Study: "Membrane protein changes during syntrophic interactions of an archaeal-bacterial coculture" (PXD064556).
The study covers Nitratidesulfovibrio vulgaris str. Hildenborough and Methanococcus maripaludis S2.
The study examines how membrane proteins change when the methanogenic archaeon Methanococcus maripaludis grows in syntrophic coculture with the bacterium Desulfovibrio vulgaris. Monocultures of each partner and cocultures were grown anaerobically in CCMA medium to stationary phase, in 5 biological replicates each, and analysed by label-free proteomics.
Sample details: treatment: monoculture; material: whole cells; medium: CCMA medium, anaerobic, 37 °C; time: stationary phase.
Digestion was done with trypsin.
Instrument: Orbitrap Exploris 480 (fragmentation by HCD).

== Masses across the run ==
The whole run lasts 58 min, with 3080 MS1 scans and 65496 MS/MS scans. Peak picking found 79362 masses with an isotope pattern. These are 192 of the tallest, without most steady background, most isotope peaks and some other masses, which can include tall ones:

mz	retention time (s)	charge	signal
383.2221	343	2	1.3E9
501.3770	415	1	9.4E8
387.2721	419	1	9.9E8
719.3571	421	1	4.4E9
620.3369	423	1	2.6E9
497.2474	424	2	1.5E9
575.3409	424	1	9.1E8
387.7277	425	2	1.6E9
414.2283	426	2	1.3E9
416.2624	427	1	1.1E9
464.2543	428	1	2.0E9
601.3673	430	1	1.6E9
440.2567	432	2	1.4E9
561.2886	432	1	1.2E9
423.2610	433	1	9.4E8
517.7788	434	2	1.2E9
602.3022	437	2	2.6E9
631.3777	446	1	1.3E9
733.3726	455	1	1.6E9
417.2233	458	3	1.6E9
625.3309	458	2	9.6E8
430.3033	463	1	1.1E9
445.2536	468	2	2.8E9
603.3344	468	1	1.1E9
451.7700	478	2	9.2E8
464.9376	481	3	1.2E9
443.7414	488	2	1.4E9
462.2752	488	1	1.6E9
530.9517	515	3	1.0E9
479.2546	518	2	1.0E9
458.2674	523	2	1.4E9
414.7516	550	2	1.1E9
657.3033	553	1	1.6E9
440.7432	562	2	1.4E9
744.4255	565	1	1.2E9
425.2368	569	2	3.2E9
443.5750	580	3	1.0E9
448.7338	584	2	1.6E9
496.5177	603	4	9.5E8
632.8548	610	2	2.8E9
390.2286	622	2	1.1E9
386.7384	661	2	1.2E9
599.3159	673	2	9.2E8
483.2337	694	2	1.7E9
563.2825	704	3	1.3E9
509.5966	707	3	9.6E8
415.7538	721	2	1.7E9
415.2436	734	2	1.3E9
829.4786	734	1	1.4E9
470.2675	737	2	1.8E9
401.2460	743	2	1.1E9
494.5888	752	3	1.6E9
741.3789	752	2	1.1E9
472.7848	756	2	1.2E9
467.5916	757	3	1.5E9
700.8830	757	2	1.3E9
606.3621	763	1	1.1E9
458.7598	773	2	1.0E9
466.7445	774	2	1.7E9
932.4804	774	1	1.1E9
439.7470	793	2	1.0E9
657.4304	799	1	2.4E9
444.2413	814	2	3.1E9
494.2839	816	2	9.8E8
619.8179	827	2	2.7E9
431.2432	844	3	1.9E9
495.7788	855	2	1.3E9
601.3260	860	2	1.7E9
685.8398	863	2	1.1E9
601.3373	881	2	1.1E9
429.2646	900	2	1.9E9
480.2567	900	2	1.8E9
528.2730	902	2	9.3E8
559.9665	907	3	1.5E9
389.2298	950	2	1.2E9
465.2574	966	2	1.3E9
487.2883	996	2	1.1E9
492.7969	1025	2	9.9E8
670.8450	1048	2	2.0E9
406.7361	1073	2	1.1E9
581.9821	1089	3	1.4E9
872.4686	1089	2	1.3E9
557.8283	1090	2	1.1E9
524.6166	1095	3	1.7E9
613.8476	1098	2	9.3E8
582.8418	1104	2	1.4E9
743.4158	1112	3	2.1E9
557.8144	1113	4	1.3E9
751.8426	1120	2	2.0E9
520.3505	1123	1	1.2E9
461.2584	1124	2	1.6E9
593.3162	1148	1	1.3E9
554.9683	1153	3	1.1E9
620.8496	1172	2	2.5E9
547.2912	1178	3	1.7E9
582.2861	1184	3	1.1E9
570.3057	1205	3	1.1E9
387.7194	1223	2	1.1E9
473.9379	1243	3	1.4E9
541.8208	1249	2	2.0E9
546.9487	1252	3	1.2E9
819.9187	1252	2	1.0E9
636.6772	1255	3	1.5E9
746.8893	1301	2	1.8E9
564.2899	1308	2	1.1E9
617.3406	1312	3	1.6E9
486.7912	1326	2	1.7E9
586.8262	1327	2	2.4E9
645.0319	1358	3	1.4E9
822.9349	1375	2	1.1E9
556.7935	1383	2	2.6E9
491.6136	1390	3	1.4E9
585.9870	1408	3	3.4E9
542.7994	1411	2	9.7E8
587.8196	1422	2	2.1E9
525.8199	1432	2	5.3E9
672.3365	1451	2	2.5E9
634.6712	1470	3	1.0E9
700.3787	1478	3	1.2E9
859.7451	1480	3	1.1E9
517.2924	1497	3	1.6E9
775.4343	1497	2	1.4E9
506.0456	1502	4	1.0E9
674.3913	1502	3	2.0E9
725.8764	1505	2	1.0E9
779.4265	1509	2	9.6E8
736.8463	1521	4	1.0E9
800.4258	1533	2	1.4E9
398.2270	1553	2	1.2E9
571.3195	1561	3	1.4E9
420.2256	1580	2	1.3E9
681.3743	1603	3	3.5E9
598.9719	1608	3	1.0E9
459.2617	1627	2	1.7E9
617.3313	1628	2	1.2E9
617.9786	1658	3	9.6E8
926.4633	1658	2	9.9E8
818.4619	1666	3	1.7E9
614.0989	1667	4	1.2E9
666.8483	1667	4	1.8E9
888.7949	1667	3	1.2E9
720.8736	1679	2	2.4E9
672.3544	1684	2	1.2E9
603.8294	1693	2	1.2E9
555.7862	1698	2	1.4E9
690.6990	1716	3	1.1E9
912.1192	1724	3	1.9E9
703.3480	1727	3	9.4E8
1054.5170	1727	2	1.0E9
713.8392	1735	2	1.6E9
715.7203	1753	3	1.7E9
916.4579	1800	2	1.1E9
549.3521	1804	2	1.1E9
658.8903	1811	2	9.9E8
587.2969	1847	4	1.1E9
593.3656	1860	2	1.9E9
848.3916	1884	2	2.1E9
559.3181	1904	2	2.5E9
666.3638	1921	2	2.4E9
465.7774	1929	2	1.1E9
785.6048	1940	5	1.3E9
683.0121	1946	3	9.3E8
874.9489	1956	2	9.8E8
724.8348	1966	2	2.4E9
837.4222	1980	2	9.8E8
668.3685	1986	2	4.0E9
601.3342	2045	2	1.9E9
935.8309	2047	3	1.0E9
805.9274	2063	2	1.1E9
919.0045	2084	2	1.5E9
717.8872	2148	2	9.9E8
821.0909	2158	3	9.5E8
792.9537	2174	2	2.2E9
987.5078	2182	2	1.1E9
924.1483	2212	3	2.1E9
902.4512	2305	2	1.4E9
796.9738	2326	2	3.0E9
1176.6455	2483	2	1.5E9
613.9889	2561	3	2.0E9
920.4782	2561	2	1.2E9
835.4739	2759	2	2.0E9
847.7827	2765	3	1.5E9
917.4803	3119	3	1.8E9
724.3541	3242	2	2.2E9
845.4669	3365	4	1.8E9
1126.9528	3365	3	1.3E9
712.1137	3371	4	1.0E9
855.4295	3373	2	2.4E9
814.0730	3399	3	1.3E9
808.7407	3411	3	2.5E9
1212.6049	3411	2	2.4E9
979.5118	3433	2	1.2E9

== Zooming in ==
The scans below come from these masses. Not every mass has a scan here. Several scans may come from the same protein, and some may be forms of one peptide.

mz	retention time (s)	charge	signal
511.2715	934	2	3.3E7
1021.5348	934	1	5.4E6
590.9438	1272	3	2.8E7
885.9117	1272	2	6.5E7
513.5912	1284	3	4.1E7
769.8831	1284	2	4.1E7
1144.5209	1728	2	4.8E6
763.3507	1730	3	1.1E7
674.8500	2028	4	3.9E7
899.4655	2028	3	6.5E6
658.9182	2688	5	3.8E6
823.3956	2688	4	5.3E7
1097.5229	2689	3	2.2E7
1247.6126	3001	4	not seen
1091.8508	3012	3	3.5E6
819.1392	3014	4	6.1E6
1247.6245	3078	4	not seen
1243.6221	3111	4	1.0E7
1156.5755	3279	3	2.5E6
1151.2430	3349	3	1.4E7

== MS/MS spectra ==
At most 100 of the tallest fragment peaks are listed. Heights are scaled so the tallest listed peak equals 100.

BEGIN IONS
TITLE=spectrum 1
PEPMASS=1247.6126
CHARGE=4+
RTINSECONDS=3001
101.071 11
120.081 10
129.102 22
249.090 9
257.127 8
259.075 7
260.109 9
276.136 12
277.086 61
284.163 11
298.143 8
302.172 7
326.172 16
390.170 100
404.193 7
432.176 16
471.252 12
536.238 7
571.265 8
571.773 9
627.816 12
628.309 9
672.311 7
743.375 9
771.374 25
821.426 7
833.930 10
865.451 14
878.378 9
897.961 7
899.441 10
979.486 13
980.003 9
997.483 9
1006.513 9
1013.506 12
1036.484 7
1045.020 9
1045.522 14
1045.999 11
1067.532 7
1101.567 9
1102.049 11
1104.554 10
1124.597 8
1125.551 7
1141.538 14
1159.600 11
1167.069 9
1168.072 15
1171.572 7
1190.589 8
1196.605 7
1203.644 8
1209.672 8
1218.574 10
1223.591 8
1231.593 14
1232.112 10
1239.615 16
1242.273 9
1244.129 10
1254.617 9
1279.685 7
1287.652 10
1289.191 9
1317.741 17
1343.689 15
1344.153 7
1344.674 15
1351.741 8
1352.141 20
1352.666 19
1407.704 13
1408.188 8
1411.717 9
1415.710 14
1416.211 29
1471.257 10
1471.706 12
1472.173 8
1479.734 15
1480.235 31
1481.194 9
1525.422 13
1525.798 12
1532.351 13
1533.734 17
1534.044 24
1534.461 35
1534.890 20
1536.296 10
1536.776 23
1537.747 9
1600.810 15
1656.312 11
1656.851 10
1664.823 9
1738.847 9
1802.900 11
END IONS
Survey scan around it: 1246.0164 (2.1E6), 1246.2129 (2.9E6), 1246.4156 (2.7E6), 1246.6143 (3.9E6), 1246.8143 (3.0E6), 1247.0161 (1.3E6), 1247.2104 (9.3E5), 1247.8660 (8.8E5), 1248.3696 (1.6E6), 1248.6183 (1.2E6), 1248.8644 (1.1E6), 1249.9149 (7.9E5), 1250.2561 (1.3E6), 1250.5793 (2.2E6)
Peptide: M[Oxidation]ELPANVQNQLMQFQQLQQQLQMIMYQKQQFETQLKEMEK, 90%
Source protein: Prefoldin subunit beta (pfdB, Q6M0M5)
Matched peaks: Q immonium 101.071 | F immonium 120.081 | y1-18 129.102 | a2 249.090 | b2-18 259.075 | y4-17^2 260.109 | b2 277.086 | b3-64 326.172 | b3 390.170 | int. QFQ 404.193 | y4 536.238 | b6 672.311 | a7 743.375 | b7 771.374 | y13^2 833.930 | y14^2 897.961 | b8 899.441 | y15^2 979.486 | y8 1006.513 | y16-17^2 1036.484 | y16^2 1045.020 | y16^2 iso1 1045.522 | y17^2 1101.567 | b10 1141.538 | y18^2 1167.069 | b11 1254.617 | y20^2 1287.652 | y22^2 1415.710 | y22^2 iso1 1416.211 | y23^2 1479.734 | y23^2 iso1 1480.235 | y24^2 1536.296

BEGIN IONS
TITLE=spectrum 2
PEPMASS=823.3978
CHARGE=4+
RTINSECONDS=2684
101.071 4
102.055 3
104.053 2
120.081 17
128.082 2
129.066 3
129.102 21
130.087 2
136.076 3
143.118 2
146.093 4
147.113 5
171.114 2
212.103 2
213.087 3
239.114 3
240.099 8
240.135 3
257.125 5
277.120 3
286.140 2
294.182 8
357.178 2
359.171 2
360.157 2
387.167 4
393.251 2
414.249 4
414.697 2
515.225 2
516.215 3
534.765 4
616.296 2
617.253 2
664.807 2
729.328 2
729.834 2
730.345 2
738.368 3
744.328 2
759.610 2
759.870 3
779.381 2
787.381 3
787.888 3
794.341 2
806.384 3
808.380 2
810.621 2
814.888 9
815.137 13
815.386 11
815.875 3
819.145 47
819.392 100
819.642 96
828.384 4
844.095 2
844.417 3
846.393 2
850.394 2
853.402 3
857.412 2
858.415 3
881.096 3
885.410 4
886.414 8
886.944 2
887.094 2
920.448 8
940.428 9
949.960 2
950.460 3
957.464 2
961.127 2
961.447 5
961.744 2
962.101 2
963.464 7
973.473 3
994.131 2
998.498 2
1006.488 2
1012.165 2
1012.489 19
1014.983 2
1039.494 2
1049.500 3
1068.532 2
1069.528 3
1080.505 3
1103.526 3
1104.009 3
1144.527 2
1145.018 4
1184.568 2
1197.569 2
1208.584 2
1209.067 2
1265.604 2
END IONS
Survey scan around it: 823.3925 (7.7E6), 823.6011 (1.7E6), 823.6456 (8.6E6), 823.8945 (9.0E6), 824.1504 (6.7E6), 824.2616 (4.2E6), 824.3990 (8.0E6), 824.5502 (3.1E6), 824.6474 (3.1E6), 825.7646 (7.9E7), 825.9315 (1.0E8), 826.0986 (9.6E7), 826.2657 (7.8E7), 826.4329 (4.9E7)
Peptide: QQFETQLKEMEKAIEEMEKSDSEEVFK, 99%
Source protein: Prefoldin subunit beta (pfdB, Q6M0M5)
Matched peaks: a1 101.071 | E immonium 102.055 | M immonium 104.053 | F immonium 120.081 | y1-18 129.102 | y1-17 130.087 | y1 147.113 | b2-18 239.114 | b2-17 240.099 | b2 257.125 | y2 294.182 | b3-17 387.167 | y3 393.251 | b4-18 515.225 | b4-17 516.215 | y9^2 534.765 | b5-17 617.253 | y11^2 664.807 | y12^2 729.328 | y12^2 iso1 729.834 | y6 738.368 | b6-18 744.328 | b13-17^2 787.888 | parent-17^4 819.145 | parent-17^4 iso1 819.392 | parent-17^4 iso2 819.642 | b14-17^2 844.417 | y14^2 850.394 | y7 853.402 | b7-18 857.412 | y8 940.428 | y16^2 949.960 | y16^2 iso1 950.460 | b16-17^2 973.473 | y9 1068.532 | y9 iso1 1069.528 | y19^2 1144.527 | y10 1197.569

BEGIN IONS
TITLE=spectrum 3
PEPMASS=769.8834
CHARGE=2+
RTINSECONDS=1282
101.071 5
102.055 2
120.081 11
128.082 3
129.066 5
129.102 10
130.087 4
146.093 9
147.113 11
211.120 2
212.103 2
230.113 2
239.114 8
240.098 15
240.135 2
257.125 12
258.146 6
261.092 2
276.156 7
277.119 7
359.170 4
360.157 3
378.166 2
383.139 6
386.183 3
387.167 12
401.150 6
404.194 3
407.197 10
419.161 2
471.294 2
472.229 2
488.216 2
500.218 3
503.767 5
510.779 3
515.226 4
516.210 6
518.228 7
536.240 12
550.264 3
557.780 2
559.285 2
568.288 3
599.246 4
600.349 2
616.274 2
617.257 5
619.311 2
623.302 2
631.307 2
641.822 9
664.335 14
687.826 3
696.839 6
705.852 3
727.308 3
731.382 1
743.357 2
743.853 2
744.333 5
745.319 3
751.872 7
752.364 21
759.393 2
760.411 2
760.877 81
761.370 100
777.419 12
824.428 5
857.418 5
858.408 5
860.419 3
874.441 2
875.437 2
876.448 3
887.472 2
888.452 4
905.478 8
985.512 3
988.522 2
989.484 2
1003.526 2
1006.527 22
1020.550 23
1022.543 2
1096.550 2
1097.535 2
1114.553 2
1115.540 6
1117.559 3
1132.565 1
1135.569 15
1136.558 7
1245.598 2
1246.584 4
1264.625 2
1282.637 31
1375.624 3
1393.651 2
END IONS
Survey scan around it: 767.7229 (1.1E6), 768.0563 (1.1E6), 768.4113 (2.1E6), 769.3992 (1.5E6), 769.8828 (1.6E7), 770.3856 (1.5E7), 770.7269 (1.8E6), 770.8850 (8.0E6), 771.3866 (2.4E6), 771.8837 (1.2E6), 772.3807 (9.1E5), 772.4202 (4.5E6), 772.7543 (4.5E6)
Peptide: QQFETQLKEMEK, 99%
Source protein: Prefoldin subunit beta (pfdB, Q6M0M5)
Matched peaks: a1 101.071 | E immonium 102.055 | F immonium 120.081 | y1-18 129.102 | y1-17 130.087 | y1 147.113 | int. TQ-18 212.103 | int. TQ 230.113 | b2-18 239.114 | b2-17 240.098 | b2 257.125 | y2-18 258.146 | int. EM 261.092 | y2 276.156 | int. FE 277.119 | int. FET-18 360.157 | int. FET 378.166 | b3-18 386.183 | b3-17 387.167 | b3 404.194 | y3 407.197 | int. TQLK 471.294 | y8^2 503.767 | b4-18 515.226 | b4-17 516.210 | y4-18 518.228 | y4 536.240 | b9-18^2 557.780 | y9-18^2 559.285 | y9^2 568.288 | b5-18 616.274 | b5-17 617.257 | b10-18^2 623.302 | y10^2 641.822 | y5 664.335 | b11-18^2 687.826 | y11^2 705.852 | b6-18 744.333 | b6-17 745.319 | parent-18^2 760.877 | parent-17^2 761.370 | y6 777.419 | b7-18 857.418 | b7-17 858.408 | y7-18 887.472 | y7-17 888.452 | y7 905.478 | b8-18 985.512 | y8-18 988.522 | b8 1003.526 | y8 1006.527 | b9-18 1114.553 | b9-17 1115.540 | y9-18 1117.559 | b9 1132.565 | y9 1135.569 | b10-18 1245.598 | b10-17 1246.584 | y10-18 1264.625 | y10 1282.637 | b11-17 1375.624

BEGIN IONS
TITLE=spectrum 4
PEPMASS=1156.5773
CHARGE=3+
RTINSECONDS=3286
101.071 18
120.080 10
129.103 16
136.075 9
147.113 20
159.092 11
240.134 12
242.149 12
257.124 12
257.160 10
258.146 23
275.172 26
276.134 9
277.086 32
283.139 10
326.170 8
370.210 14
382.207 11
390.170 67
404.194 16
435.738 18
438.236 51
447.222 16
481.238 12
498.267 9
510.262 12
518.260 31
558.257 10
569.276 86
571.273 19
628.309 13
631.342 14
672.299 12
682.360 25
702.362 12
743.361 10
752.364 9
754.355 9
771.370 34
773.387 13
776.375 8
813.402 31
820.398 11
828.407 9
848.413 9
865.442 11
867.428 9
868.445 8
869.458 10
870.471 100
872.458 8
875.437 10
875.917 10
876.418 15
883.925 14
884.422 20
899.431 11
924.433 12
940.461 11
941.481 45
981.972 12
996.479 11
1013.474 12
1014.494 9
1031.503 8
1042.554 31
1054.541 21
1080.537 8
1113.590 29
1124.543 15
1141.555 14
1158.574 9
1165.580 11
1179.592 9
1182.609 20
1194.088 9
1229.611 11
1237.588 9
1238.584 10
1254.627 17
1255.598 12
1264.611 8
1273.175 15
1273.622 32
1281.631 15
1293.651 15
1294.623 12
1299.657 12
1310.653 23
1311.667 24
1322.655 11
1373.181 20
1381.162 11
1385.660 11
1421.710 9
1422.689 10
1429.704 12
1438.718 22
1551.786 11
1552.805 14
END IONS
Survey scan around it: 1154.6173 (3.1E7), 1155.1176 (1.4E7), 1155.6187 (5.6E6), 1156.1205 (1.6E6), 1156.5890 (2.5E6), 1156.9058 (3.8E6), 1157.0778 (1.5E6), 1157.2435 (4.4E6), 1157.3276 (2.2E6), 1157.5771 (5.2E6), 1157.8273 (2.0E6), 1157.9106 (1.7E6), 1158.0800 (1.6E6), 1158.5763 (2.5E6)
Relative to scan 1, this peptide measures about 1519.71 Da lighter. Recurring here: that scan's b2, b3, b6, b7, b8 and b11.
Peptide: M[Oxidation]ELPANVQNQLMQFQQLQQQLQMIMYQK, 99%
Source protein: Prefoldin subunit beta (pfdB, Q6M0M5)
Matched peaks: Q immonium 101.071 | F immonium 120.080 | y1-18 129.103 | Y immonium 136.075 | y1 147.113 | y2-18 257.160 | y2-17 258.146 | y2 275.172 | b2 277.086 | int. PAN 283.139 | b3-64 326.170 | int. QQL 370.210 | int. PANV 382.207 | b3 390.170 | int. QFQ 404.194 | y3 438.236 | int. QQLQ 498.267 | b5 558.257 | y4 569.276 | b6 672.299 | y5 682.360 | b7 771.370 | y6 813.402 | b8 899.431 | y7-17 924.433 | b9 1013.474 | y8 1054.541 | y9-17 1165.580 | y9 1182.609 | b11-17 1237.588 | b11-17 iso1 1238.584 | b11 1254.627 | y10 1310.653 | y10 iso1 1311.667 | b12 1385.660 | y11 1438.718

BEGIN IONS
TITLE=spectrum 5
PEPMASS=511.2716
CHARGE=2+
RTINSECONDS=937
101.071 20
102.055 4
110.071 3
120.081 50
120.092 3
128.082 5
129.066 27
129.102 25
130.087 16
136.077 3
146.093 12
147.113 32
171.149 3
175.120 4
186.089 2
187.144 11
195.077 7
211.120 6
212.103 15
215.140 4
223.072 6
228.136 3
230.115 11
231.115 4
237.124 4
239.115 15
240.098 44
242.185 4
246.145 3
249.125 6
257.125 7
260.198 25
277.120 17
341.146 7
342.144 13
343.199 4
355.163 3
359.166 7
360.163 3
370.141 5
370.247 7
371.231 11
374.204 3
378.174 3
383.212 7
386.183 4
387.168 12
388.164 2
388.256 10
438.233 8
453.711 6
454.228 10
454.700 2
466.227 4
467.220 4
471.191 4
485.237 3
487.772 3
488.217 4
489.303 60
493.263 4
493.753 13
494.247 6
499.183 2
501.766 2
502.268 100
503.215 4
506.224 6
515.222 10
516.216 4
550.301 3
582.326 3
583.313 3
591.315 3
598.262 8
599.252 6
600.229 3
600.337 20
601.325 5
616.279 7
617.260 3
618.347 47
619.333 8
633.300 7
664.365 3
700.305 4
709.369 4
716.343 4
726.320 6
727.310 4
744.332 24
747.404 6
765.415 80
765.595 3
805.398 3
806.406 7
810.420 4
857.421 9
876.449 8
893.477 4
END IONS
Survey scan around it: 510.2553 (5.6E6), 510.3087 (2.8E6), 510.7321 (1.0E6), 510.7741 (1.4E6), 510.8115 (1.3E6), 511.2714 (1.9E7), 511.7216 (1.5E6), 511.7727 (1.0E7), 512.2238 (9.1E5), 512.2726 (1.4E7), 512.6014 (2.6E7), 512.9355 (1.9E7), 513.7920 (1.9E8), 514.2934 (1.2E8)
Relative to scan 3, this peptide measures about 517.22 Da lighter. Shared peaks include that scan's b2 and y1. Shifted by that mass: scan 3's y6 to 260.198 (y2 here), y7 to 388.256 (y3 here), y8 to 489.303 (y4 here), y9 to 618.347 (y5 here), y10 to 765.415 (y6 here).
Peptide: QQFETQLK, 99%
Source protein: Prefoldin subunit beta (pfdB, Q6M0M5)
Matched peaks: a1 101.071 | E immonium 102.055 | F immonium 120.081 | y1-18 129.102 | y1-17 130.087 | y1 147.113 | int. TQ-18 212.103 | int. TQ 230.115 | int. TQ iso1 231.115 | b2-18 239.115 | b2-17 240.098 | y2-18 242.185 | int. FE-28 249.125 | b2 257.125 | y2 260.198 | int. FE 277.120 | int. TQL 343.199 | y3-18 370.247 | y3-17 371.231 | y6-18^2 374.204 | y6^2 383.212 | b3-18 386.183 | b3-17 387.168 | y3 388.256 | y7-18^2 438.233 | y4 489.303 | parent-18^2 502.268 | int. QFET 506.224 | b4-18 515.222 | b4-17 516.216 | y5-18 600.337 | y5-17 601.325 | b5-18 616.279 | b5-17 617.260 | y5 618.347 | b6-18 744.332 | y6-18 747.404 | y6 765.415 | b7-18 857.421 | y7-17 876.449 | y7 893.477

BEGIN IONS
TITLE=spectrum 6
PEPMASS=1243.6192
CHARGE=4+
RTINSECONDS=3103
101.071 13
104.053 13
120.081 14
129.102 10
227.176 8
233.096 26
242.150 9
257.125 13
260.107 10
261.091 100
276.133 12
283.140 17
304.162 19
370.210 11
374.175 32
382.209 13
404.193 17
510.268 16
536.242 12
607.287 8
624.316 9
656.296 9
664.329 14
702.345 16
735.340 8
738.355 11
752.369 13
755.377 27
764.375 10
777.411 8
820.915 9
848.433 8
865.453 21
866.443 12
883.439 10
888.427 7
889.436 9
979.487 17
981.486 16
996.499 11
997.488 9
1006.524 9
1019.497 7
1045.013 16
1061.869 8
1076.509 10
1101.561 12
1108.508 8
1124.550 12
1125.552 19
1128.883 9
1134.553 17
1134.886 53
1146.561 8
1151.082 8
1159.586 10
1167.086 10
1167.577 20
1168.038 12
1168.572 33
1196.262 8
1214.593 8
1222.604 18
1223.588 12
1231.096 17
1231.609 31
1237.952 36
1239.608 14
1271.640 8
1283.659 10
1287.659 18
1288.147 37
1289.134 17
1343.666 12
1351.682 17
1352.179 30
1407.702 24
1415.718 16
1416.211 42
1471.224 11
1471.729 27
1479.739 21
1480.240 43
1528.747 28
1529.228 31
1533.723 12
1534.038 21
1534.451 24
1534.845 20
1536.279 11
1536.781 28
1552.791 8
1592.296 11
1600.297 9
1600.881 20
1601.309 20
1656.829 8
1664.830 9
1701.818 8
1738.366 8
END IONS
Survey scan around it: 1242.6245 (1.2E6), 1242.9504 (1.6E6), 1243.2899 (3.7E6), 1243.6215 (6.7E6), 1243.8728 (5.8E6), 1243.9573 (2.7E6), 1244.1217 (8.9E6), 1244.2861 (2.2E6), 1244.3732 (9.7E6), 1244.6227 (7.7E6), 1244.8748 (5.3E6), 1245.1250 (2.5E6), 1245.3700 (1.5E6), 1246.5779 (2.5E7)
Compared with scan 1, the neutral mass is about 15.97 Da lighter. Shared peaks include scan 1's y15^2, y16^2, y17^2, y18^2, y20^2, y22^2, y23^2 and y24^2. Shifted by that mass: that scan's b10 to 1125.552.
Peptide: MELPANVQNQLMQFQQLQQQLQMIMYQKQQFETQLKEMEK, 99%
Source protein: Prefoldin subunit beta (pfdB, Q6M0M5)
Matched peaks: Q immonium 101.071 | M immonium 104.053 | F immonium 120.081 | y1-18 129.102 | a2 233.096 | y4-17^2 260.107 | b2 261.091 | int. PAN 283.140 | int. QQL 370.210 | b3 374.175 | int. PANV 382.209 | int. QFQ 404.193 | int. PANVQ 510.268 | y4 536.242 | int. PANVQN 624.316 | b6 656.296 | y5 664.329 | b7-17 738.355 | b7 755.377 | y6 777.411 | b8 883.439 | y14-17^2 889.436 | y15^2 979.487 | b9 997.488 | y8 1006.524 | y16^2 1045.013 | y17^2 1101.561 | b10-17 1108.508 | b10 1125.552 | y18^2 1167.086 | y19-17^2 1222.604 | y19^2 1231.096 | y20^2 1287.659 | y21^2 1351.682 | y21^2 iso1 1352.179 | y22^2 1415.718 | y22^2 iso1 1416.211 | y23-17^2 1471.224 | y23-17^2 iso1 1471.729 | y23^2 1479.739 | y23^2 iso1 1480.240 | y24^2 1536.279 | y24^2 iso1 1536.781 | y25^2 1600.297

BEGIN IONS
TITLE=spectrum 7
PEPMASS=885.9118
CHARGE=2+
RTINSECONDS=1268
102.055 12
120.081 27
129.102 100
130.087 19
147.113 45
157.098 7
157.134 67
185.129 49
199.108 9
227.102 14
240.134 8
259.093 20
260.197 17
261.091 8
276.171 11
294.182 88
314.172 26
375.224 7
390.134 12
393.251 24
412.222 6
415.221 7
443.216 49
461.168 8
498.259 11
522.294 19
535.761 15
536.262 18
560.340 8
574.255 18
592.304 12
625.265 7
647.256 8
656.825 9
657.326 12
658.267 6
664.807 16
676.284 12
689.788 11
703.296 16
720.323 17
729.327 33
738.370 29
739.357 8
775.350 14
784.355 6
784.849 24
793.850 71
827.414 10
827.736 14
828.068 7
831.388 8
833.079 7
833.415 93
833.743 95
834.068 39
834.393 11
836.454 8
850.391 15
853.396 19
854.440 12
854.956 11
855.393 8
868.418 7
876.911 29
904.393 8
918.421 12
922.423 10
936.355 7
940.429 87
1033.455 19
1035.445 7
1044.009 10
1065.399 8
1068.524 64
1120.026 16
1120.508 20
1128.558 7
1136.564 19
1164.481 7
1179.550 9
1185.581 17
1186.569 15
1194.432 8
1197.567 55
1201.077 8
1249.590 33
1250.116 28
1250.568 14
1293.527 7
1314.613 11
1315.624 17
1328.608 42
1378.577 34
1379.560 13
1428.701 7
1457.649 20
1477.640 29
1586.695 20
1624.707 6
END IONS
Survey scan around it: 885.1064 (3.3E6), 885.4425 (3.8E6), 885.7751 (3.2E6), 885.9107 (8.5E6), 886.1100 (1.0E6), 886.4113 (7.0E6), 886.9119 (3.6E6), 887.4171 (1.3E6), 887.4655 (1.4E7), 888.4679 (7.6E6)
Against scan 2, the neutral mass is about 1519.75 Da lighter. Shared peaks include scan 2's y6, y7, y8, y9, y10, y11^2, y12^2 and y14^2.
Peptide: AIEEMEKSDSEEVFK, 99%
Source protein: Prefoldin subunit beta (pfdB, Q6M0M5)
Matched peaks: E immonium 102.055 | F immonium 120.081 | y1-18 129.102 | y1-17 130.087 | y1 147.113 | a2 157.134 | b2 185.129 | int. EE 259.093 | int. EM 261.091 | y2-18 276.171 | y2 294.182 | b3 314.172 | int. EEM 390.134 | y3 393.251 | a4 415.221 | b4 443.216 | y4 522.294 | b5 574.255 | b11^2 625.265 | y11^2 664.807 | b12^2 689.788 | b6 703.296 | y12-18^2 720.323 | y12^2 729.327 | y6 738.370 | y13-18^2 784.849 | y13^2 793.850 | b7 831.388 | y14^2 850.391 | y7 853.396 | parent-18^2 876.911 | b8 918.421 | y8-18 922.423 | y8 940.429 | b9 1033.455 | y9 1068.524 | y10-18 1179.550 | y10 1197.567 | y11 1328.608 | b12 1378.577 | y12 1457.649 | b13 1477.640 | y13 1586.695 | b14 1624.707
Probable second peptide in the scan: GVPEGKENEASKIEGYEFEGKDLK, 3+, precursor 885.11. Ions: b2 157.098 | y2 260.197 | y3 375.224 | y5 560.340 | y7 836.454 | y9 1128.558 | y10 1185.581

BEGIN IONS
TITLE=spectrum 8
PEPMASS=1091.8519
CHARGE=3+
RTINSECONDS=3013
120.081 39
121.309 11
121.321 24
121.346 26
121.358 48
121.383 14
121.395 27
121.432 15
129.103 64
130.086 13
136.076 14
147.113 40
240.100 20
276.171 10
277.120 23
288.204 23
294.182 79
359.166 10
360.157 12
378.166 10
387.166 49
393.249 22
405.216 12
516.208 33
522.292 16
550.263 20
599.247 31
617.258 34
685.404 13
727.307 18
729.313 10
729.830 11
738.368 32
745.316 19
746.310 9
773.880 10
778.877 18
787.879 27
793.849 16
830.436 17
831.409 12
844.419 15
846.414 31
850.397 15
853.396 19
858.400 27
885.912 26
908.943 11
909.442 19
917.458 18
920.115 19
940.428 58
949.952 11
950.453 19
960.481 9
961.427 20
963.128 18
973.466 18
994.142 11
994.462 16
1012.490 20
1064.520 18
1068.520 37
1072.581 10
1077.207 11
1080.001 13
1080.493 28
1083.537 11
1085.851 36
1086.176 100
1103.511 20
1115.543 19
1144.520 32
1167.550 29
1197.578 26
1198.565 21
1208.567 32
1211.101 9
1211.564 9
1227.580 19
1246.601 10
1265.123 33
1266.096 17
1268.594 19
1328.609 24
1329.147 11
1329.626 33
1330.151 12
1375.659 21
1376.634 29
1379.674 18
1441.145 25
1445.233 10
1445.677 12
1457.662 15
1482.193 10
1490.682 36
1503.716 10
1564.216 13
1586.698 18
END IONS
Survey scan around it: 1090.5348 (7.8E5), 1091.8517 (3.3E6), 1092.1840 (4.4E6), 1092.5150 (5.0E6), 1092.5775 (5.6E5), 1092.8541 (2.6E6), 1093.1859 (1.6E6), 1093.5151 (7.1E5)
Relative to scan 2, the neutral mass is about 17.03 Da lighter. Shared peaks include that scan's y6, y7, y8, y9, y10, y14^2, y16^2 and y19^2. Shifted by that mass: that scan's b2 to 240.100.
Peptide: [Gln->pyro-Glu]-QQFETQLKEMEKAIEEMEKSDSEEVFK, 99%
Source protein: Prefoldin subunit beta (pfdB, Q6M0M5)
Matched peaks: F immonium 120.081 | y1-18 129.103 | y1-17 130.086 | y1 147.113 | b2 240.100 | y2-18 276.171 | int. FE 277.120 | y2 294.182 | a3 359.166 | int. FET-18 360.157 | int. FET 378.166 | b3 387.166 | y3 393.249 | b4 516.208 | y4 522.292 | b5-18 599.247 | b5 617.258 | b6-18 727.307 | y6 738.368 | b6 745.316 | b13-18^2 778.877 | b13^2 787.879 | y13^2 793.849 | b14^2 844.419 | y14^2 850.397 | y7 853.396 | b7 858.400 | y15^2 885.912 | b15^2 908.943 | b15^2 iso1 909.442 | y8 940.428 | y16^2 949.952 | y16^2 iso1 950.453 | y24^3 963.128 | b16^2 973.466 | y9 1068.520 | y18^2 1080.001 | y18^2 iso1 1080.493 | parent-18^3 1085.851 | parent-17^3 1086.176 | b18^2 1103.511 | b9 1115.543 | y19^2 1144.520 | b19^2 1167.550 | y10 1197.578 | y20^2 1208.567 | b10 1246.601 | y21^2 1265.123 | b21^2 1268.594 | y11 1328.609 | y22^2 1329.147 | b23^2 1376.634 | y23^2 1379.674 | b24^2 1441.145 | y12 1457.662 | b25^2 1490.682 | b12 1503.716 | b26^2 1564.216 | y13 1586.698

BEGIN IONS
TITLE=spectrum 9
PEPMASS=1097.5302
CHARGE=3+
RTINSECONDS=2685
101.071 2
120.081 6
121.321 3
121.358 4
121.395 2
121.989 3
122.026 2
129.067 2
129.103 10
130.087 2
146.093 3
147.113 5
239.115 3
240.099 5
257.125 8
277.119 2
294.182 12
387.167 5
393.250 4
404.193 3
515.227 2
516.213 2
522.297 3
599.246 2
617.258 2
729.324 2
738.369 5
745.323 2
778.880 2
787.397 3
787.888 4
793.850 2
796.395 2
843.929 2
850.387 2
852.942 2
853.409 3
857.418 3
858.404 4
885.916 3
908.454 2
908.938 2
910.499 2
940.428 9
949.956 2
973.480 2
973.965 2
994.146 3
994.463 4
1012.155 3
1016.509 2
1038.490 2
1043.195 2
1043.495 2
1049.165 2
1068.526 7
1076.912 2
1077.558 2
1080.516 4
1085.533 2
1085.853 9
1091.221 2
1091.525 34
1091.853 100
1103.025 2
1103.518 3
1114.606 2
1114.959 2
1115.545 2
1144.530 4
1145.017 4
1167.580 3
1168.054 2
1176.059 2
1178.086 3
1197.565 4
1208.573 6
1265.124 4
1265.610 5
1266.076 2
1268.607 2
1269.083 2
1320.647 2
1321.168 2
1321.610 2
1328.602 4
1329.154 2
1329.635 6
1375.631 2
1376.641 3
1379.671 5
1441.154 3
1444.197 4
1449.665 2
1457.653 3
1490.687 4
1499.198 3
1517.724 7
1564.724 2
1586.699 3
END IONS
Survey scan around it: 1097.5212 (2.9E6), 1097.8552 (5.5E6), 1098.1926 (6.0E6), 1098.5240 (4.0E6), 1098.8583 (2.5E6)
The same neutral mass as scan 2, in a different charge state and at about the same time. The peaks in common include that scan's y7, y8, y9, y10, y12^2, y14^2, y16^2 and y19^2.
Peptide: QQFETQLKEMEKAIEEMEKSDSEEVFK, 99%
Source protein: Prefoldin subunit beta (pfdB, Q6M0M5)
Matched peaks: a1 101.071 | F immonium 120.081 | y1-18 129.103 | y1-17 130.087 | y1 147.113 | b2-18 239.115 | b2-17 240.099 | b2 257.125 | int. FE 277.119 | y2 294.182 | b3-17 387.167 | y3 393.250 | b3 404.193 | b4-18 515.227 | b4-17 516.213 | y4 522.297 | b5-17 617.258 | y12^2 729.324 | y6 738.369 | b6-17 745.323 | b13-18^2 787.397 | b13-17^2 787.888 | y13^2 793.850 | b13^2 796.395 | b14-18^2 843.929 | y14^2 850.387 | b14^2 852.942 | y7 853.409 | b7-18 857.418 | b7-17 858.404 | y15^2 885.916 | b15-18^2 908.454 | b15-17^2 908.938 | y8 940.428 | y16^2 949.956 | b16-17^2 973.480 | y25^3 1012.155 | b17-18^2 1038.490 | y9 1068.526 | parent-18^3 1091.525 | parent-17^3 1091.853 | b18-18^2 1103.025 | b18-17^2 1103.518 | b9-17 1115.545 | y19^2 1144.530 | b19^2 1176.059 | y10 1197.565 | y20^2 1208.573 | y21^2 1265.124 | b21-17^2 1268.607 | y22-17^2 1320.647 | y11 1328.602 | y22^2 1329.154 | b11-17 1375.631 | b23-17^2 1376.641 | y23^2 1379.671 | b24-17^2 1441.154 | y24^2 1444.197 | b24^2 1449.665 | y12 1457.653 | b25-17^2 1490.687 | b25^2 1499.198 | y25^2 1517.724 | y13 1586.699

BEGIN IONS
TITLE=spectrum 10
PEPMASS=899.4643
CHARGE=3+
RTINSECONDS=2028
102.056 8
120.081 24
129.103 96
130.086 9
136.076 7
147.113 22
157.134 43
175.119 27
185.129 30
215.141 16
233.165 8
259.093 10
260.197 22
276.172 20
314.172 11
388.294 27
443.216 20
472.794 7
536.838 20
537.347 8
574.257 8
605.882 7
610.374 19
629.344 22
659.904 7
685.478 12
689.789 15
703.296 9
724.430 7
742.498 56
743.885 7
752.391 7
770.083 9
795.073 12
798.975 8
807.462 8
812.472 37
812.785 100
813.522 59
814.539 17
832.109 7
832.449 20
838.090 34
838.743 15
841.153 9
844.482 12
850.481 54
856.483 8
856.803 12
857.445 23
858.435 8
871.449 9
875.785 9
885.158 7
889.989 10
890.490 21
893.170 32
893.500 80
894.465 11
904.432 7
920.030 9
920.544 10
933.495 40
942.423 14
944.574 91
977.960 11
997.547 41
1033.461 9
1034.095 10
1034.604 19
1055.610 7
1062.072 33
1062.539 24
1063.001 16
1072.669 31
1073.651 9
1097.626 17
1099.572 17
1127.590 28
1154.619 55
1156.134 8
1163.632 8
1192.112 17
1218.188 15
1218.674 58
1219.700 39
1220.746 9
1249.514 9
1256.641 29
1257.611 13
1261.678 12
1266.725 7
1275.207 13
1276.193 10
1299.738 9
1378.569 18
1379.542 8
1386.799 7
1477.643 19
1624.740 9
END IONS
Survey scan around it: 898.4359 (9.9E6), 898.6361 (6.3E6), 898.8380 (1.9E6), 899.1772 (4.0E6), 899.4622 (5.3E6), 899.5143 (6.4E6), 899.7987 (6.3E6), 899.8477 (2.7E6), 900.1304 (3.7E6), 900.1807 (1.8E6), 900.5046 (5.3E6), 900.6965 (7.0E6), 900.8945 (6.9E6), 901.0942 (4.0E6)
Against scan 7, this peptide measures about 925.56 Da heavier. The peaks in common include scan 7's b3, b4, b5, b6, b9, b12, b12^2 and b13. Shifted by that mass, divided by the ion's charge: that scan's y1 to 1072.669 (y10 here), y11^2 to 1127.590 (y20^2 here), y12^2 to 1192.112 (y21^2 here), y13^2 to 1256.641 (y22^2 here).
Peptide: AIEEMEKSDSEEVFKMAGGILVKR, 99%
Source protein: Prefoldin subunit beta (pfdB, Q6M0M5)
Matched peaks: E immonium 102.056 | F immonium 120.081 | a2 157.134 | y1 175.119 | b2 185.129 | b3 314.172 | b4 443.216 | y9^2 472.794 | y10^2 536.838 | b5 574.257 | y11^2 610.374 | y12^2 659.904 | y6 685.478 | b12^2 689.789 | b6 703.296 | y13^2 724.430 | y7 742.498 | y21^3 795.073 | y8 813.522 | y22^3 838.090 | y23^3 875.785 | y16^2 889.989 | y16^2 iso1 890.490 | y17^2 933.495 | b16^2 942.423 | y9 944.574 | b17^2 977.960 | y18^2 997.547 | b9 1033.461 | y19^2 1062.072 | y10 1072.669 | y20^2 1127.590 | y21^2 1192.112 | b11 1249.514 | y22^2 1256.641 | b12 1378.569 | b13 1477.643

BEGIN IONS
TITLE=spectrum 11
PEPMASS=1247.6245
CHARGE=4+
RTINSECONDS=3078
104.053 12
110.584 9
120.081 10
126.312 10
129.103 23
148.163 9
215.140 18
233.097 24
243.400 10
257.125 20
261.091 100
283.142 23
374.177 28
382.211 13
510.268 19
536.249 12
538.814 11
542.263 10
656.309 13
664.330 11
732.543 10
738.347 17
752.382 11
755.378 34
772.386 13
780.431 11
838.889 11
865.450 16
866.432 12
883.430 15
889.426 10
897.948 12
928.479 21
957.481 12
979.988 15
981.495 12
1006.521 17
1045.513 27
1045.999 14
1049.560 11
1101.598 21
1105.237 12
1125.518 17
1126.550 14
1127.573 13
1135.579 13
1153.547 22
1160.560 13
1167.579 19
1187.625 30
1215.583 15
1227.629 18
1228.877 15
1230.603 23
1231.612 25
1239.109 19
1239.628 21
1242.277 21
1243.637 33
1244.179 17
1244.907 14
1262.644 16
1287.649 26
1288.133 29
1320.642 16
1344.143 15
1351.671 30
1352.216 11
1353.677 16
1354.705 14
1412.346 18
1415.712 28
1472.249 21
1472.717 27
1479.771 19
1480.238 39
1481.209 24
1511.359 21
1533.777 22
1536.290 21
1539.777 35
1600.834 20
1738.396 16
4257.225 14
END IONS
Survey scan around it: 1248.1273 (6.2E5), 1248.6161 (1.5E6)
Same precursor as scan 1. A modification may sit on another residue here, which would move the fragments between the two sites. The peaks in common include that scan's y4, y8, y14^2, y20^2, y22^2 and y24^2.
Peptide: MELPANVQNQLM[Oxidation]QFQQLQQQLQMIMYQKQQFETQLKEMEK, 90%
Source protein: Prefoldin subunit beta (pfdB, Q6M0M5)
Matched peaks: M immonium 104.053 | F immonium 120.081 | y1-18 129.103 | a2 233.097 | b2 261.091 | int. PAN 283.142 | b3 374.177 | int. PANV 382.211 | int. PANVQ 510.268 | y4 536.249 | b5 542.263 | b6 656.309 | y5 664.330 | b7-17 738.347 | b7 755.378 | b8 883.430 | y14-17^2 889.426 | y14^2 897.948 | y8 1006.521 | b10 1125.518 | y9 1135.579 | parent-64^4 1231.612 | y20^2 1287.649 | y21^2 1351.671 | y22^2 1415.712 | y24^2 1536.290

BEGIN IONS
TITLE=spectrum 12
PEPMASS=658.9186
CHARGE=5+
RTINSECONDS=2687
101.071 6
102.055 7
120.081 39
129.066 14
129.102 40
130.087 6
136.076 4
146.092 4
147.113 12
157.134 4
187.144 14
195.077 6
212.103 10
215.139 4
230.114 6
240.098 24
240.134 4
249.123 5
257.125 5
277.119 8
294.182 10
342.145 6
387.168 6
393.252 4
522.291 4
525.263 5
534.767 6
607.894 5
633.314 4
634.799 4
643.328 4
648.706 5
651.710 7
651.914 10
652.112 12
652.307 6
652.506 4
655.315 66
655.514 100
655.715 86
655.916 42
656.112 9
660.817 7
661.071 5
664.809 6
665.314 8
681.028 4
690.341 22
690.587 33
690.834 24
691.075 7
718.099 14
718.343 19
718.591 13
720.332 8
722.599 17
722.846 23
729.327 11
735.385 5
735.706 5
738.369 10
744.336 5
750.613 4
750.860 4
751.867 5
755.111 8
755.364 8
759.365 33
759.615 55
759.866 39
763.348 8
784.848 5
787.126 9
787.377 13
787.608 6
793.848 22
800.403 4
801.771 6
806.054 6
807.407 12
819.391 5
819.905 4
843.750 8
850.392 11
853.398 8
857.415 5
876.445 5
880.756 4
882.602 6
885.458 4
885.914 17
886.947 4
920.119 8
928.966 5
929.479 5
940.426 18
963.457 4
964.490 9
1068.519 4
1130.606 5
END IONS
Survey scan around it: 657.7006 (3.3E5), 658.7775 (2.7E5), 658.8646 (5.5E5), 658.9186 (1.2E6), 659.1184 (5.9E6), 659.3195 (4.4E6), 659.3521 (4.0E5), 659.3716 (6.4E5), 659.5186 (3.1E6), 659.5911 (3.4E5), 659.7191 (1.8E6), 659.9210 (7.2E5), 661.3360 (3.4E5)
Same neutral mass as scan 2, at another charge and at about the same time. Shared peaks include that scan's y6, y7, y8, y9, y9^2, y11^2, y12^2 and y14^2.
Peptide: QQFETQLKEMEKAIEEMEKSDSEEVFK, 99%
Source protein: Prefoldin subunit beta (pfdB, Q6M0M5)
Matched peaks: a1 101.071 | E immonium 102.055 | F immonium 120.081 | y1-18 129.102 | y1-17 130.087 | y1 147.113 | b2-17 240.098 | b2 257.125 | y2 294.182 | b3-17 387.168 | y3 393.252 | y4 522.291 | y9^2 534.767 | parent-18^5 655.315 | parent-17^5 655.514 | parent-17^5 iso1 655.715 | parent-17^5 iso2 655.916 | parent-17^5 iso3 656.112 | y11^2 664.809 | y11^2 iso1 665.314 | y18^3 720.332 | y12^2 729.327 | y6 738.369 | b6-18 744.336 | b12-18^2 751.867 | y19^3 763.348 | y13-18^2 784.848 | b13-18^2 787.377 | y13^2 793.848 | y20^3 806.054 | y21^3 843.750 | y14^2 850.392 | y7 853.398 | b7-18 857.415 | b22^3 880.756 | y15^2 885.914 | y23^3 920.119 | y8 940.426 | y9 1068.519

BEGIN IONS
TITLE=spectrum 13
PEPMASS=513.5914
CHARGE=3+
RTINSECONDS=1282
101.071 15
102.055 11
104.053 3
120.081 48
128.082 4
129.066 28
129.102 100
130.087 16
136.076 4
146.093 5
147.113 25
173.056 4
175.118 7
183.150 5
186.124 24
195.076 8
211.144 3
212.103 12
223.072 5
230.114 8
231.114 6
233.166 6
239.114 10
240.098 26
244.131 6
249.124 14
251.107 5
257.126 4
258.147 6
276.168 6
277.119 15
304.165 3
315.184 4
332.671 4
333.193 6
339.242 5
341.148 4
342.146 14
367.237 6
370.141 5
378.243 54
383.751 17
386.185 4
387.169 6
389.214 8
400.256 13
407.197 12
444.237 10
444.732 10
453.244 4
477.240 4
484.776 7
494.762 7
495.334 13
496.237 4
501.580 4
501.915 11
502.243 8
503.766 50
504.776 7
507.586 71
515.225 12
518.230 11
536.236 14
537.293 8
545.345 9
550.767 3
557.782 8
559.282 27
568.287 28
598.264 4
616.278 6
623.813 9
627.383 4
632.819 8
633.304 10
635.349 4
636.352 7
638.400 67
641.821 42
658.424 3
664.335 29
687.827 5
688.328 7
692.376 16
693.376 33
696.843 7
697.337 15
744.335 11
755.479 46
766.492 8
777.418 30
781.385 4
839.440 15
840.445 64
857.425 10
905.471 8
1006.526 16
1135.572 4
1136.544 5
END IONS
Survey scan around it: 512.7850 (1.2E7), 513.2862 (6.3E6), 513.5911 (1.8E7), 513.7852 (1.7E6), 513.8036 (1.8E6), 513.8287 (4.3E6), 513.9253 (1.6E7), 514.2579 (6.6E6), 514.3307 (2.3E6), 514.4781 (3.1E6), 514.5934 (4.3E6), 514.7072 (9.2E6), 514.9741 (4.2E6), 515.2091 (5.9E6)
The same neutral mass as scan 3, in a different charge state and at about the same time. Shared peaks include scan 3's y5, y6, y7, y8, y8^2, y9, y9^2 and y10^2.
Peptide: QQFETQLKEMEK, 99%
Source protein: Prefoldin subunit beta (pfdB, Q6M0M5)
Matched peaks: a1 101.071 | E immonium 102.055 | M immonium 104.053 | F immonium 120.081 | y1-18 129.102 | y1-17 130.087 | y1 147.113 | int. TQ-18 212.103 | int. TQ 230.114 | b2-18 239.114 | b2-17 240.098 | int. FE-28 249.124 | b2 257.126 | y2-18 258.147 | int. FE 277.119 | y5^2 332.671 | b3-18 386.185 | b3-17 387.169 | y6^2 389.214 | y3 407.197 | y7-18^2 444.237 | y7-17^2 444.732 | y7^2 453.244 | y8-18^2 494.762 | y8^2 503.766 | parent-18^3 507.586 | b4-18 515.225 | y4-18 518.230 | y4 536.236 | b9-18^2 557.782 | y9-18^2 559.282 | y9^2 568.287 | b5-18 616.278 | y10-18^2 632.819 | y10-17^2 633.304 | y10^2 641.821 | y5 664.335 | b11-18^2 687.827 | b11-18^2 iso1 688.328 | y11-18^2 696.843 | y11-17^2 697.337 | b6-18 744.335 | y6 777.418 | b7-18 857.425 | y7 905.471 | y8 1006.526 | y9 1135.572
Probable second peptide in the scan: GKFGVFVDR, 2+, precursor 512.78. Ions: y1 175.118 | b2 186.124 | b3 333.193 | y5 635.349 | b6 636.352 | y6 692.376 | y7 839.440

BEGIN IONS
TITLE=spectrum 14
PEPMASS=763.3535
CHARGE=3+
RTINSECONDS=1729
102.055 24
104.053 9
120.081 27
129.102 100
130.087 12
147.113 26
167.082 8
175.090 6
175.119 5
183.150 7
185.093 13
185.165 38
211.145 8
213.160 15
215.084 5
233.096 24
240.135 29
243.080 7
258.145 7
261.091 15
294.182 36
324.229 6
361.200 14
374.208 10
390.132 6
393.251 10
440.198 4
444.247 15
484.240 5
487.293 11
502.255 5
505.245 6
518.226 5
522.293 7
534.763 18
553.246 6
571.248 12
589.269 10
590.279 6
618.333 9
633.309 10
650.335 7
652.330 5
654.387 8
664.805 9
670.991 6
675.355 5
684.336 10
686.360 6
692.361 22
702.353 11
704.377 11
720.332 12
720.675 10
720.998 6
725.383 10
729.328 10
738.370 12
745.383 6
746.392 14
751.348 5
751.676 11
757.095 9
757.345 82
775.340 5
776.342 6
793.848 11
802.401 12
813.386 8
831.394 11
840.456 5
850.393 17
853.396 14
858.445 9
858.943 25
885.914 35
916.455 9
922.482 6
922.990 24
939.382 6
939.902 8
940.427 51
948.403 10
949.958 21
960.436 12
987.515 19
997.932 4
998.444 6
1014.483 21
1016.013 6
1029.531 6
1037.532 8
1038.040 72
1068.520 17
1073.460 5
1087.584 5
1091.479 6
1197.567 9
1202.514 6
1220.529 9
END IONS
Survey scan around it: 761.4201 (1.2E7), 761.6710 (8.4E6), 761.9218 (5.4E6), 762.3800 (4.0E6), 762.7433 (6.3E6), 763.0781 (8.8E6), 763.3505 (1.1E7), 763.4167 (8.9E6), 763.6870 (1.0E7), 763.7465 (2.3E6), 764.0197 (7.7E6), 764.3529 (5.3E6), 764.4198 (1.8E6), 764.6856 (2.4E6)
Against scan 7, this peptide measures about 517.23 Da heavier. Shared peaks include that scan's y7, y8, y9, y10, y11^2, y12^2, y13^2 and y14^2. Shifted by that mass: scan 7's b2 to 702.353 (b6 here), b3 to 831.394 (b7 here), b4 to 960.436 (b8 here), b5 to 1091.479 (b9 here), b6 to 1220.529 (b10 here).
Peptide: EMEKAIEEMEKSDSEEVFK, 99%
Source protein: Prefoldin subunit beta (pfdB, Q6M0M5)
Matched peaks: a1 102.055 | M immonium 104.053 | F immonium 120.081 | y1-18 129.102 | y1-17 130.087 | y1 147.113 | a2 233.096 | int. EK-18 240.135 | b2-18 243.080 | int. EK 258.145 | b2 261.091 | y2 294.182 | b3 390.132 | y3 393.251 | b4 518.226 | y4 522.293 | y9^2 534.763 | b5 589.269 | y10-18^2 590.279 | y11^2 664.805 | b6-18 684.336 | b6 702.353 | y18^3 720.332 | y12^2 729.328 | y6 738.370 | parent-18^3 757.345 | y13^2 793.848 | b7-18 813.386 | b7 831.394 | y14^2 850.393 | y7 853.396 | y15^2 885.914 | y8 940.427 | b16^2 948.403 | y16^2 949.958 | b8 960.436 | b17^2 997.932 | y17^2 1014.483 | y9 1068.520 | b9-18 1073.460 | b9 1091.479 | y10 1197.567 | b10-18 1202.514 | b10 1220.529

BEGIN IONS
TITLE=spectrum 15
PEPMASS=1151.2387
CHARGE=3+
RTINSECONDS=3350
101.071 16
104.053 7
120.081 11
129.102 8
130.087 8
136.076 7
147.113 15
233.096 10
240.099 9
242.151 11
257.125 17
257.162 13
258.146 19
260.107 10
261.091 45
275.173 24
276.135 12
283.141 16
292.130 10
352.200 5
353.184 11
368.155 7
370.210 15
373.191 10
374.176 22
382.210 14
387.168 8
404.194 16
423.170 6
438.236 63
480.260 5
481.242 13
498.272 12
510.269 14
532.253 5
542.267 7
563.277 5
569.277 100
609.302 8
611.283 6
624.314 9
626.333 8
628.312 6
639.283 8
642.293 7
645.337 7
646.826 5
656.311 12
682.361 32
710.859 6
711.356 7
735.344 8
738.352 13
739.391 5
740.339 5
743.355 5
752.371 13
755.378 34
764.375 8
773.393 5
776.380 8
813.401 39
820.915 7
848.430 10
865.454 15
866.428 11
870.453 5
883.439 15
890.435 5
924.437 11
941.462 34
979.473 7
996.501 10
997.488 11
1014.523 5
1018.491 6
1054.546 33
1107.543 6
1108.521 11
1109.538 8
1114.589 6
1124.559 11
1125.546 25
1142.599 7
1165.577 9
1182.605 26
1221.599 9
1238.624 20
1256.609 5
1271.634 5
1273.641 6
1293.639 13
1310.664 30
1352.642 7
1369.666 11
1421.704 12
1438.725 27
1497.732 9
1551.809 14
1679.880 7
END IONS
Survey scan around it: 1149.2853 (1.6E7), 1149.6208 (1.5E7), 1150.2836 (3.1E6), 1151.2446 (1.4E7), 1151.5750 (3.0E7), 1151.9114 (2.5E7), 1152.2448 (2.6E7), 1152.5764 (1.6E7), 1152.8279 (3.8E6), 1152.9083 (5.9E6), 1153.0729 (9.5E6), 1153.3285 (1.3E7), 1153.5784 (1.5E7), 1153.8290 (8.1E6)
Relative to scan 4, the neutral mass is about 16.02 Da lighter. The peaks in common include that scan's y3, y4, y5, y6, y8, y9, y10 and y11. Shifted by that mass: scan 4's b11 to 1238.624, b12 to 1369.666.
Peptide: MELPANVQNQLMQFQQLQQQLQMIMYQK, 99%
Source protein: Prefoldin subunit beta (pfdB, Q6M0M5)
Matched peaks: Q immonium 101.071 | M immonium 104.053 | F immonium 120.081 | y1-18 129.102 | y1-17 130.087 | Y immonium 136.076 | y1 147.113 | a2 233.096 | int. QL 242.151 | int. QQ 257.125 | y2-18 257.162 | y2-17 258.146 | int. MQ 260.107 | b2 261.091 | y2 275.173 | int. QF 276.135 | int. PAN 283.141 | int. YQ 292.130 | int. QQL 370.210 | int. QLM 373.191 | b3 374.176 | int. PANV 382.210 | int. QFQ 404.194 | int. MYQ 423.170 | y3 438.236 | int. QQLQ 498.272 | int. PANVQ 510.269 | int. QFQQ 532.253 | b5 542.267 | y4 569.277 | int. PANVQN 624.314 | a6 628.312 | b6-17 639.283 | b6 656.311 | y5 682.361 | y11-17^2 711.356 | b7-17 738.352 | b7 755.378 | y6 813.401 | b8 883.439 | y7-17 924.437 | y7 941.462 | b9-18 979.473 | b9 997.488 | y8 1054.546 | y17^2 1107.543 | b10-17 1108.521 | b10 1125.546 | y9-17 1165.577 | y9 1182.605 | b11-17 1221.599 | b11 1238.624 | y10-17 1293.639 | y10 1310.664 | b12-17 1352.642 | b12 1369.666 | y11-17 1421.704 | y11 1438.725 | b13 1497.732 | y12 1551.809 | y13 1679.880

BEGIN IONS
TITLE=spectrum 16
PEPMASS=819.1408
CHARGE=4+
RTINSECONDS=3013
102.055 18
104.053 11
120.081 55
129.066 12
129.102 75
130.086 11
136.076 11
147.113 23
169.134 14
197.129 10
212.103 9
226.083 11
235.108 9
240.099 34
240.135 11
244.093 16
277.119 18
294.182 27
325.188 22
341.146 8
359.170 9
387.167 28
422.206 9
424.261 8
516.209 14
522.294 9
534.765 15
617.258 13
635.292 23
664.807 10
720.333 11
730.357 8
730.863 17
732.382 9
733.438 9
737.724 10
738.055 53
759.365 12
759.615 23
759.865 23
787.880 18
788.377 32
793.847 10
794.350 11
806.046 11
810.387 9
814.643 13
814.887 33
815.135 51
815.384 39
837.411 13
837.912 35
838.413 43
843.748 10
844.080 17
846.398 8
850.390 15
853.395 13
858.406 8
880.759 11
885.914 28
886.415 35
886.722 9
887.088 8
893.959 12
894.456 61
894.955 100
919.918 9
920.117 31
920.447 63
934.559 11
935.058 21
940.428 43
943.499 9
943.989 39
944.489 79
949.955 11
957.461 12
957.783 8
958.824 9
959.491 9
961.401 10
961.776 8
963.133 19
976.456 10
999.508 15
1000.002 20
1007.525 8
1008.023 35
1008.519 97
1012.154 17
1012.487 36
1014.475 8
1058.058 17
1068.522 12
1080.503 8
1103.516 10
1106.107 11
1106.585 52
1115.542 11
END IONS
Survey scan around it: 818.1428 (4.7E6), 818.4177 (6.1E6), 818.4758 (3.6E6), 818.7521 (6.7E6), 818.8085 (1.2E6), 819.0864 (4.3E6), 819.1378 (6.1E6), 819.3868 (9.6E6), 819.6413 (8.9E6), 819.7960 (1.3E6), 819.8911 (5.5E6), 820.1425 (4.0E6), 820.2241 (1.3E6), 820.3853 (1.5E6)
The same neutral mass as scan 8, at another charge and at about the same time. The peaks in common include scan 8's y7, y8, y9, y13^2, y14^2, y15^2, y16^2 and y24^3.
Peptide: [Gln->pyro-Glu]-QQFETQLKEMEKAIEEMEKSDSEEVFK, 99%
Source protein: Prefoldin subunit beta (pfdB, Q6M0M5)
Matched peaks: E immonium 102.055 | M immonium 104.053 | F immonium 120.081 | y1-18 129.102 | y1-17 130.086 | y1 147.113 | y3^2 197.129 | a2 212.103 | b2 240.099 | y2 294.182 | a3 359.170 | b3 387.167 | b4 516.209 | y4 522.294 | y9^2 534.765 | b5 617.258 | y11^2 664.807 | y18^3 720.333 | y25^4 759.365 | y25^4 iso1 759.615 | y25^4 iso2 759.865 | b13^2 787.880 | b13^2 iso1 788.377 | y13^2 793.847 | y13^2 iso1 794.350 | y20^3 806.046 | parent-18^4 814.643 | parent-17^4 814.887 | parent-17^4 iso1 815.135 | parent-17^4 iso2 815.384 | y21^3 843.748 | y21^3 iso1 844.080 | y14^2 850.390 | y7 853.395 | b7 858.406 | y15^2 885.914 | y22^3 886.415 | y23^3 920.117 | y23^3 iso1 920.447 | y8 940.428 | y16^2 949.955 | y24^3 963.133 | y25^3 1012.154 | y25^3 iso1 1012.487 | y17^2 1014.475 | y9 1068.522 | b18^2 1103.516 | b9 1115.542

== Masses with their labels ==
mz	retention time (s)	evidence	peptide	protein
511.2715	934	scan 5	QQFETQLK	pfdB
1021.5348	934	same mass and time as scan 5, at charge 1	QQFETQLK	pfdB
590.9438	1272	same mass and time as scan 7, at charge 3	AIEEMEKSDSEEVFK	pfdB
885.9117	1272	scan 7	AIEEMEKSDSEEVFK	pfdB
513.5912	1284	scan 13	QQFETQLKEMEK	pfdB
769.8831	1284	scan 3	QQFETQLKEMEK	pfdB
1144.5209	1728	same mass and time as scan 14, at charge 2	EMEKAIEEMEKSDSEEVFK	pfdB
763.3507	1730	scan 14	EMEKAIEEMEKSDSEEVFK	pfdB
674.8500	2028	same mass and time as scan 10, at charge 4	AIEEMEKSDSEEVFKMAGGILVKR	pfdB
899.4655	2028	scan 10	AIEEMEKSDSEEVFKMAGGILVKR	pfdB
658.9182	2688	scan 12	QQFETQLKEMEKAIEEMEKSDSEEVFK	pfdB
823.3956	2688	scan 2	QQFETQLKEMEKAIEEMEKSDSEEVFK	pfdB
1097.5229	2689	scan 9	QQFETQLKEMEKAIEEMEKSDSEEVFK	pfdB
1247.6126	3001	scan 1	M[Oxidation]ELPANVQNQLMQFQQLQQQLQMIMYQKQQFETQLKEMEK	pfdB
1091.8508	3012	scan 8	[Gln->pyro-Glu]-QQFETQLKEMEKAIEEMEKSDSEEVFK	pfdB
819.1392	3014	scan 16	[Gln->pyro-Glu]-QQFETQLKEMEKAIEEMEKSDSEEVFK	pfdB
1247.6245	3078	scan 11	MELPANVQNQLM[Oxidation]QFQQLQQQLQMIMYQKQQFETQLKEMEK	pfdB
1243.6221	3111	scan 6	MELPANVQNQLMQFQQLQQQLQMIMYQKQQFETQLKEMEK	pfdB
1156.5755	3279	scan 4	M[Oxidation]ELPANVQNQLMQFQQLQQQLQMIMYQK	pfdB
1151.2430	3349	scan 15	MELPANVQNQLMQFQQLQQQLQMIMYQK	pfdB

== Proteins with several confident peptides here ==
- Scans 1, 2, 3, 4, 5, 6, 7, 8, 9, 10, 11, 12, 13, 14, 15 and 16: 8 peptides of Prefoldin subunit beta (pfdB, Q6M0M5). These scans cover residues 1-64 of its 113 residues.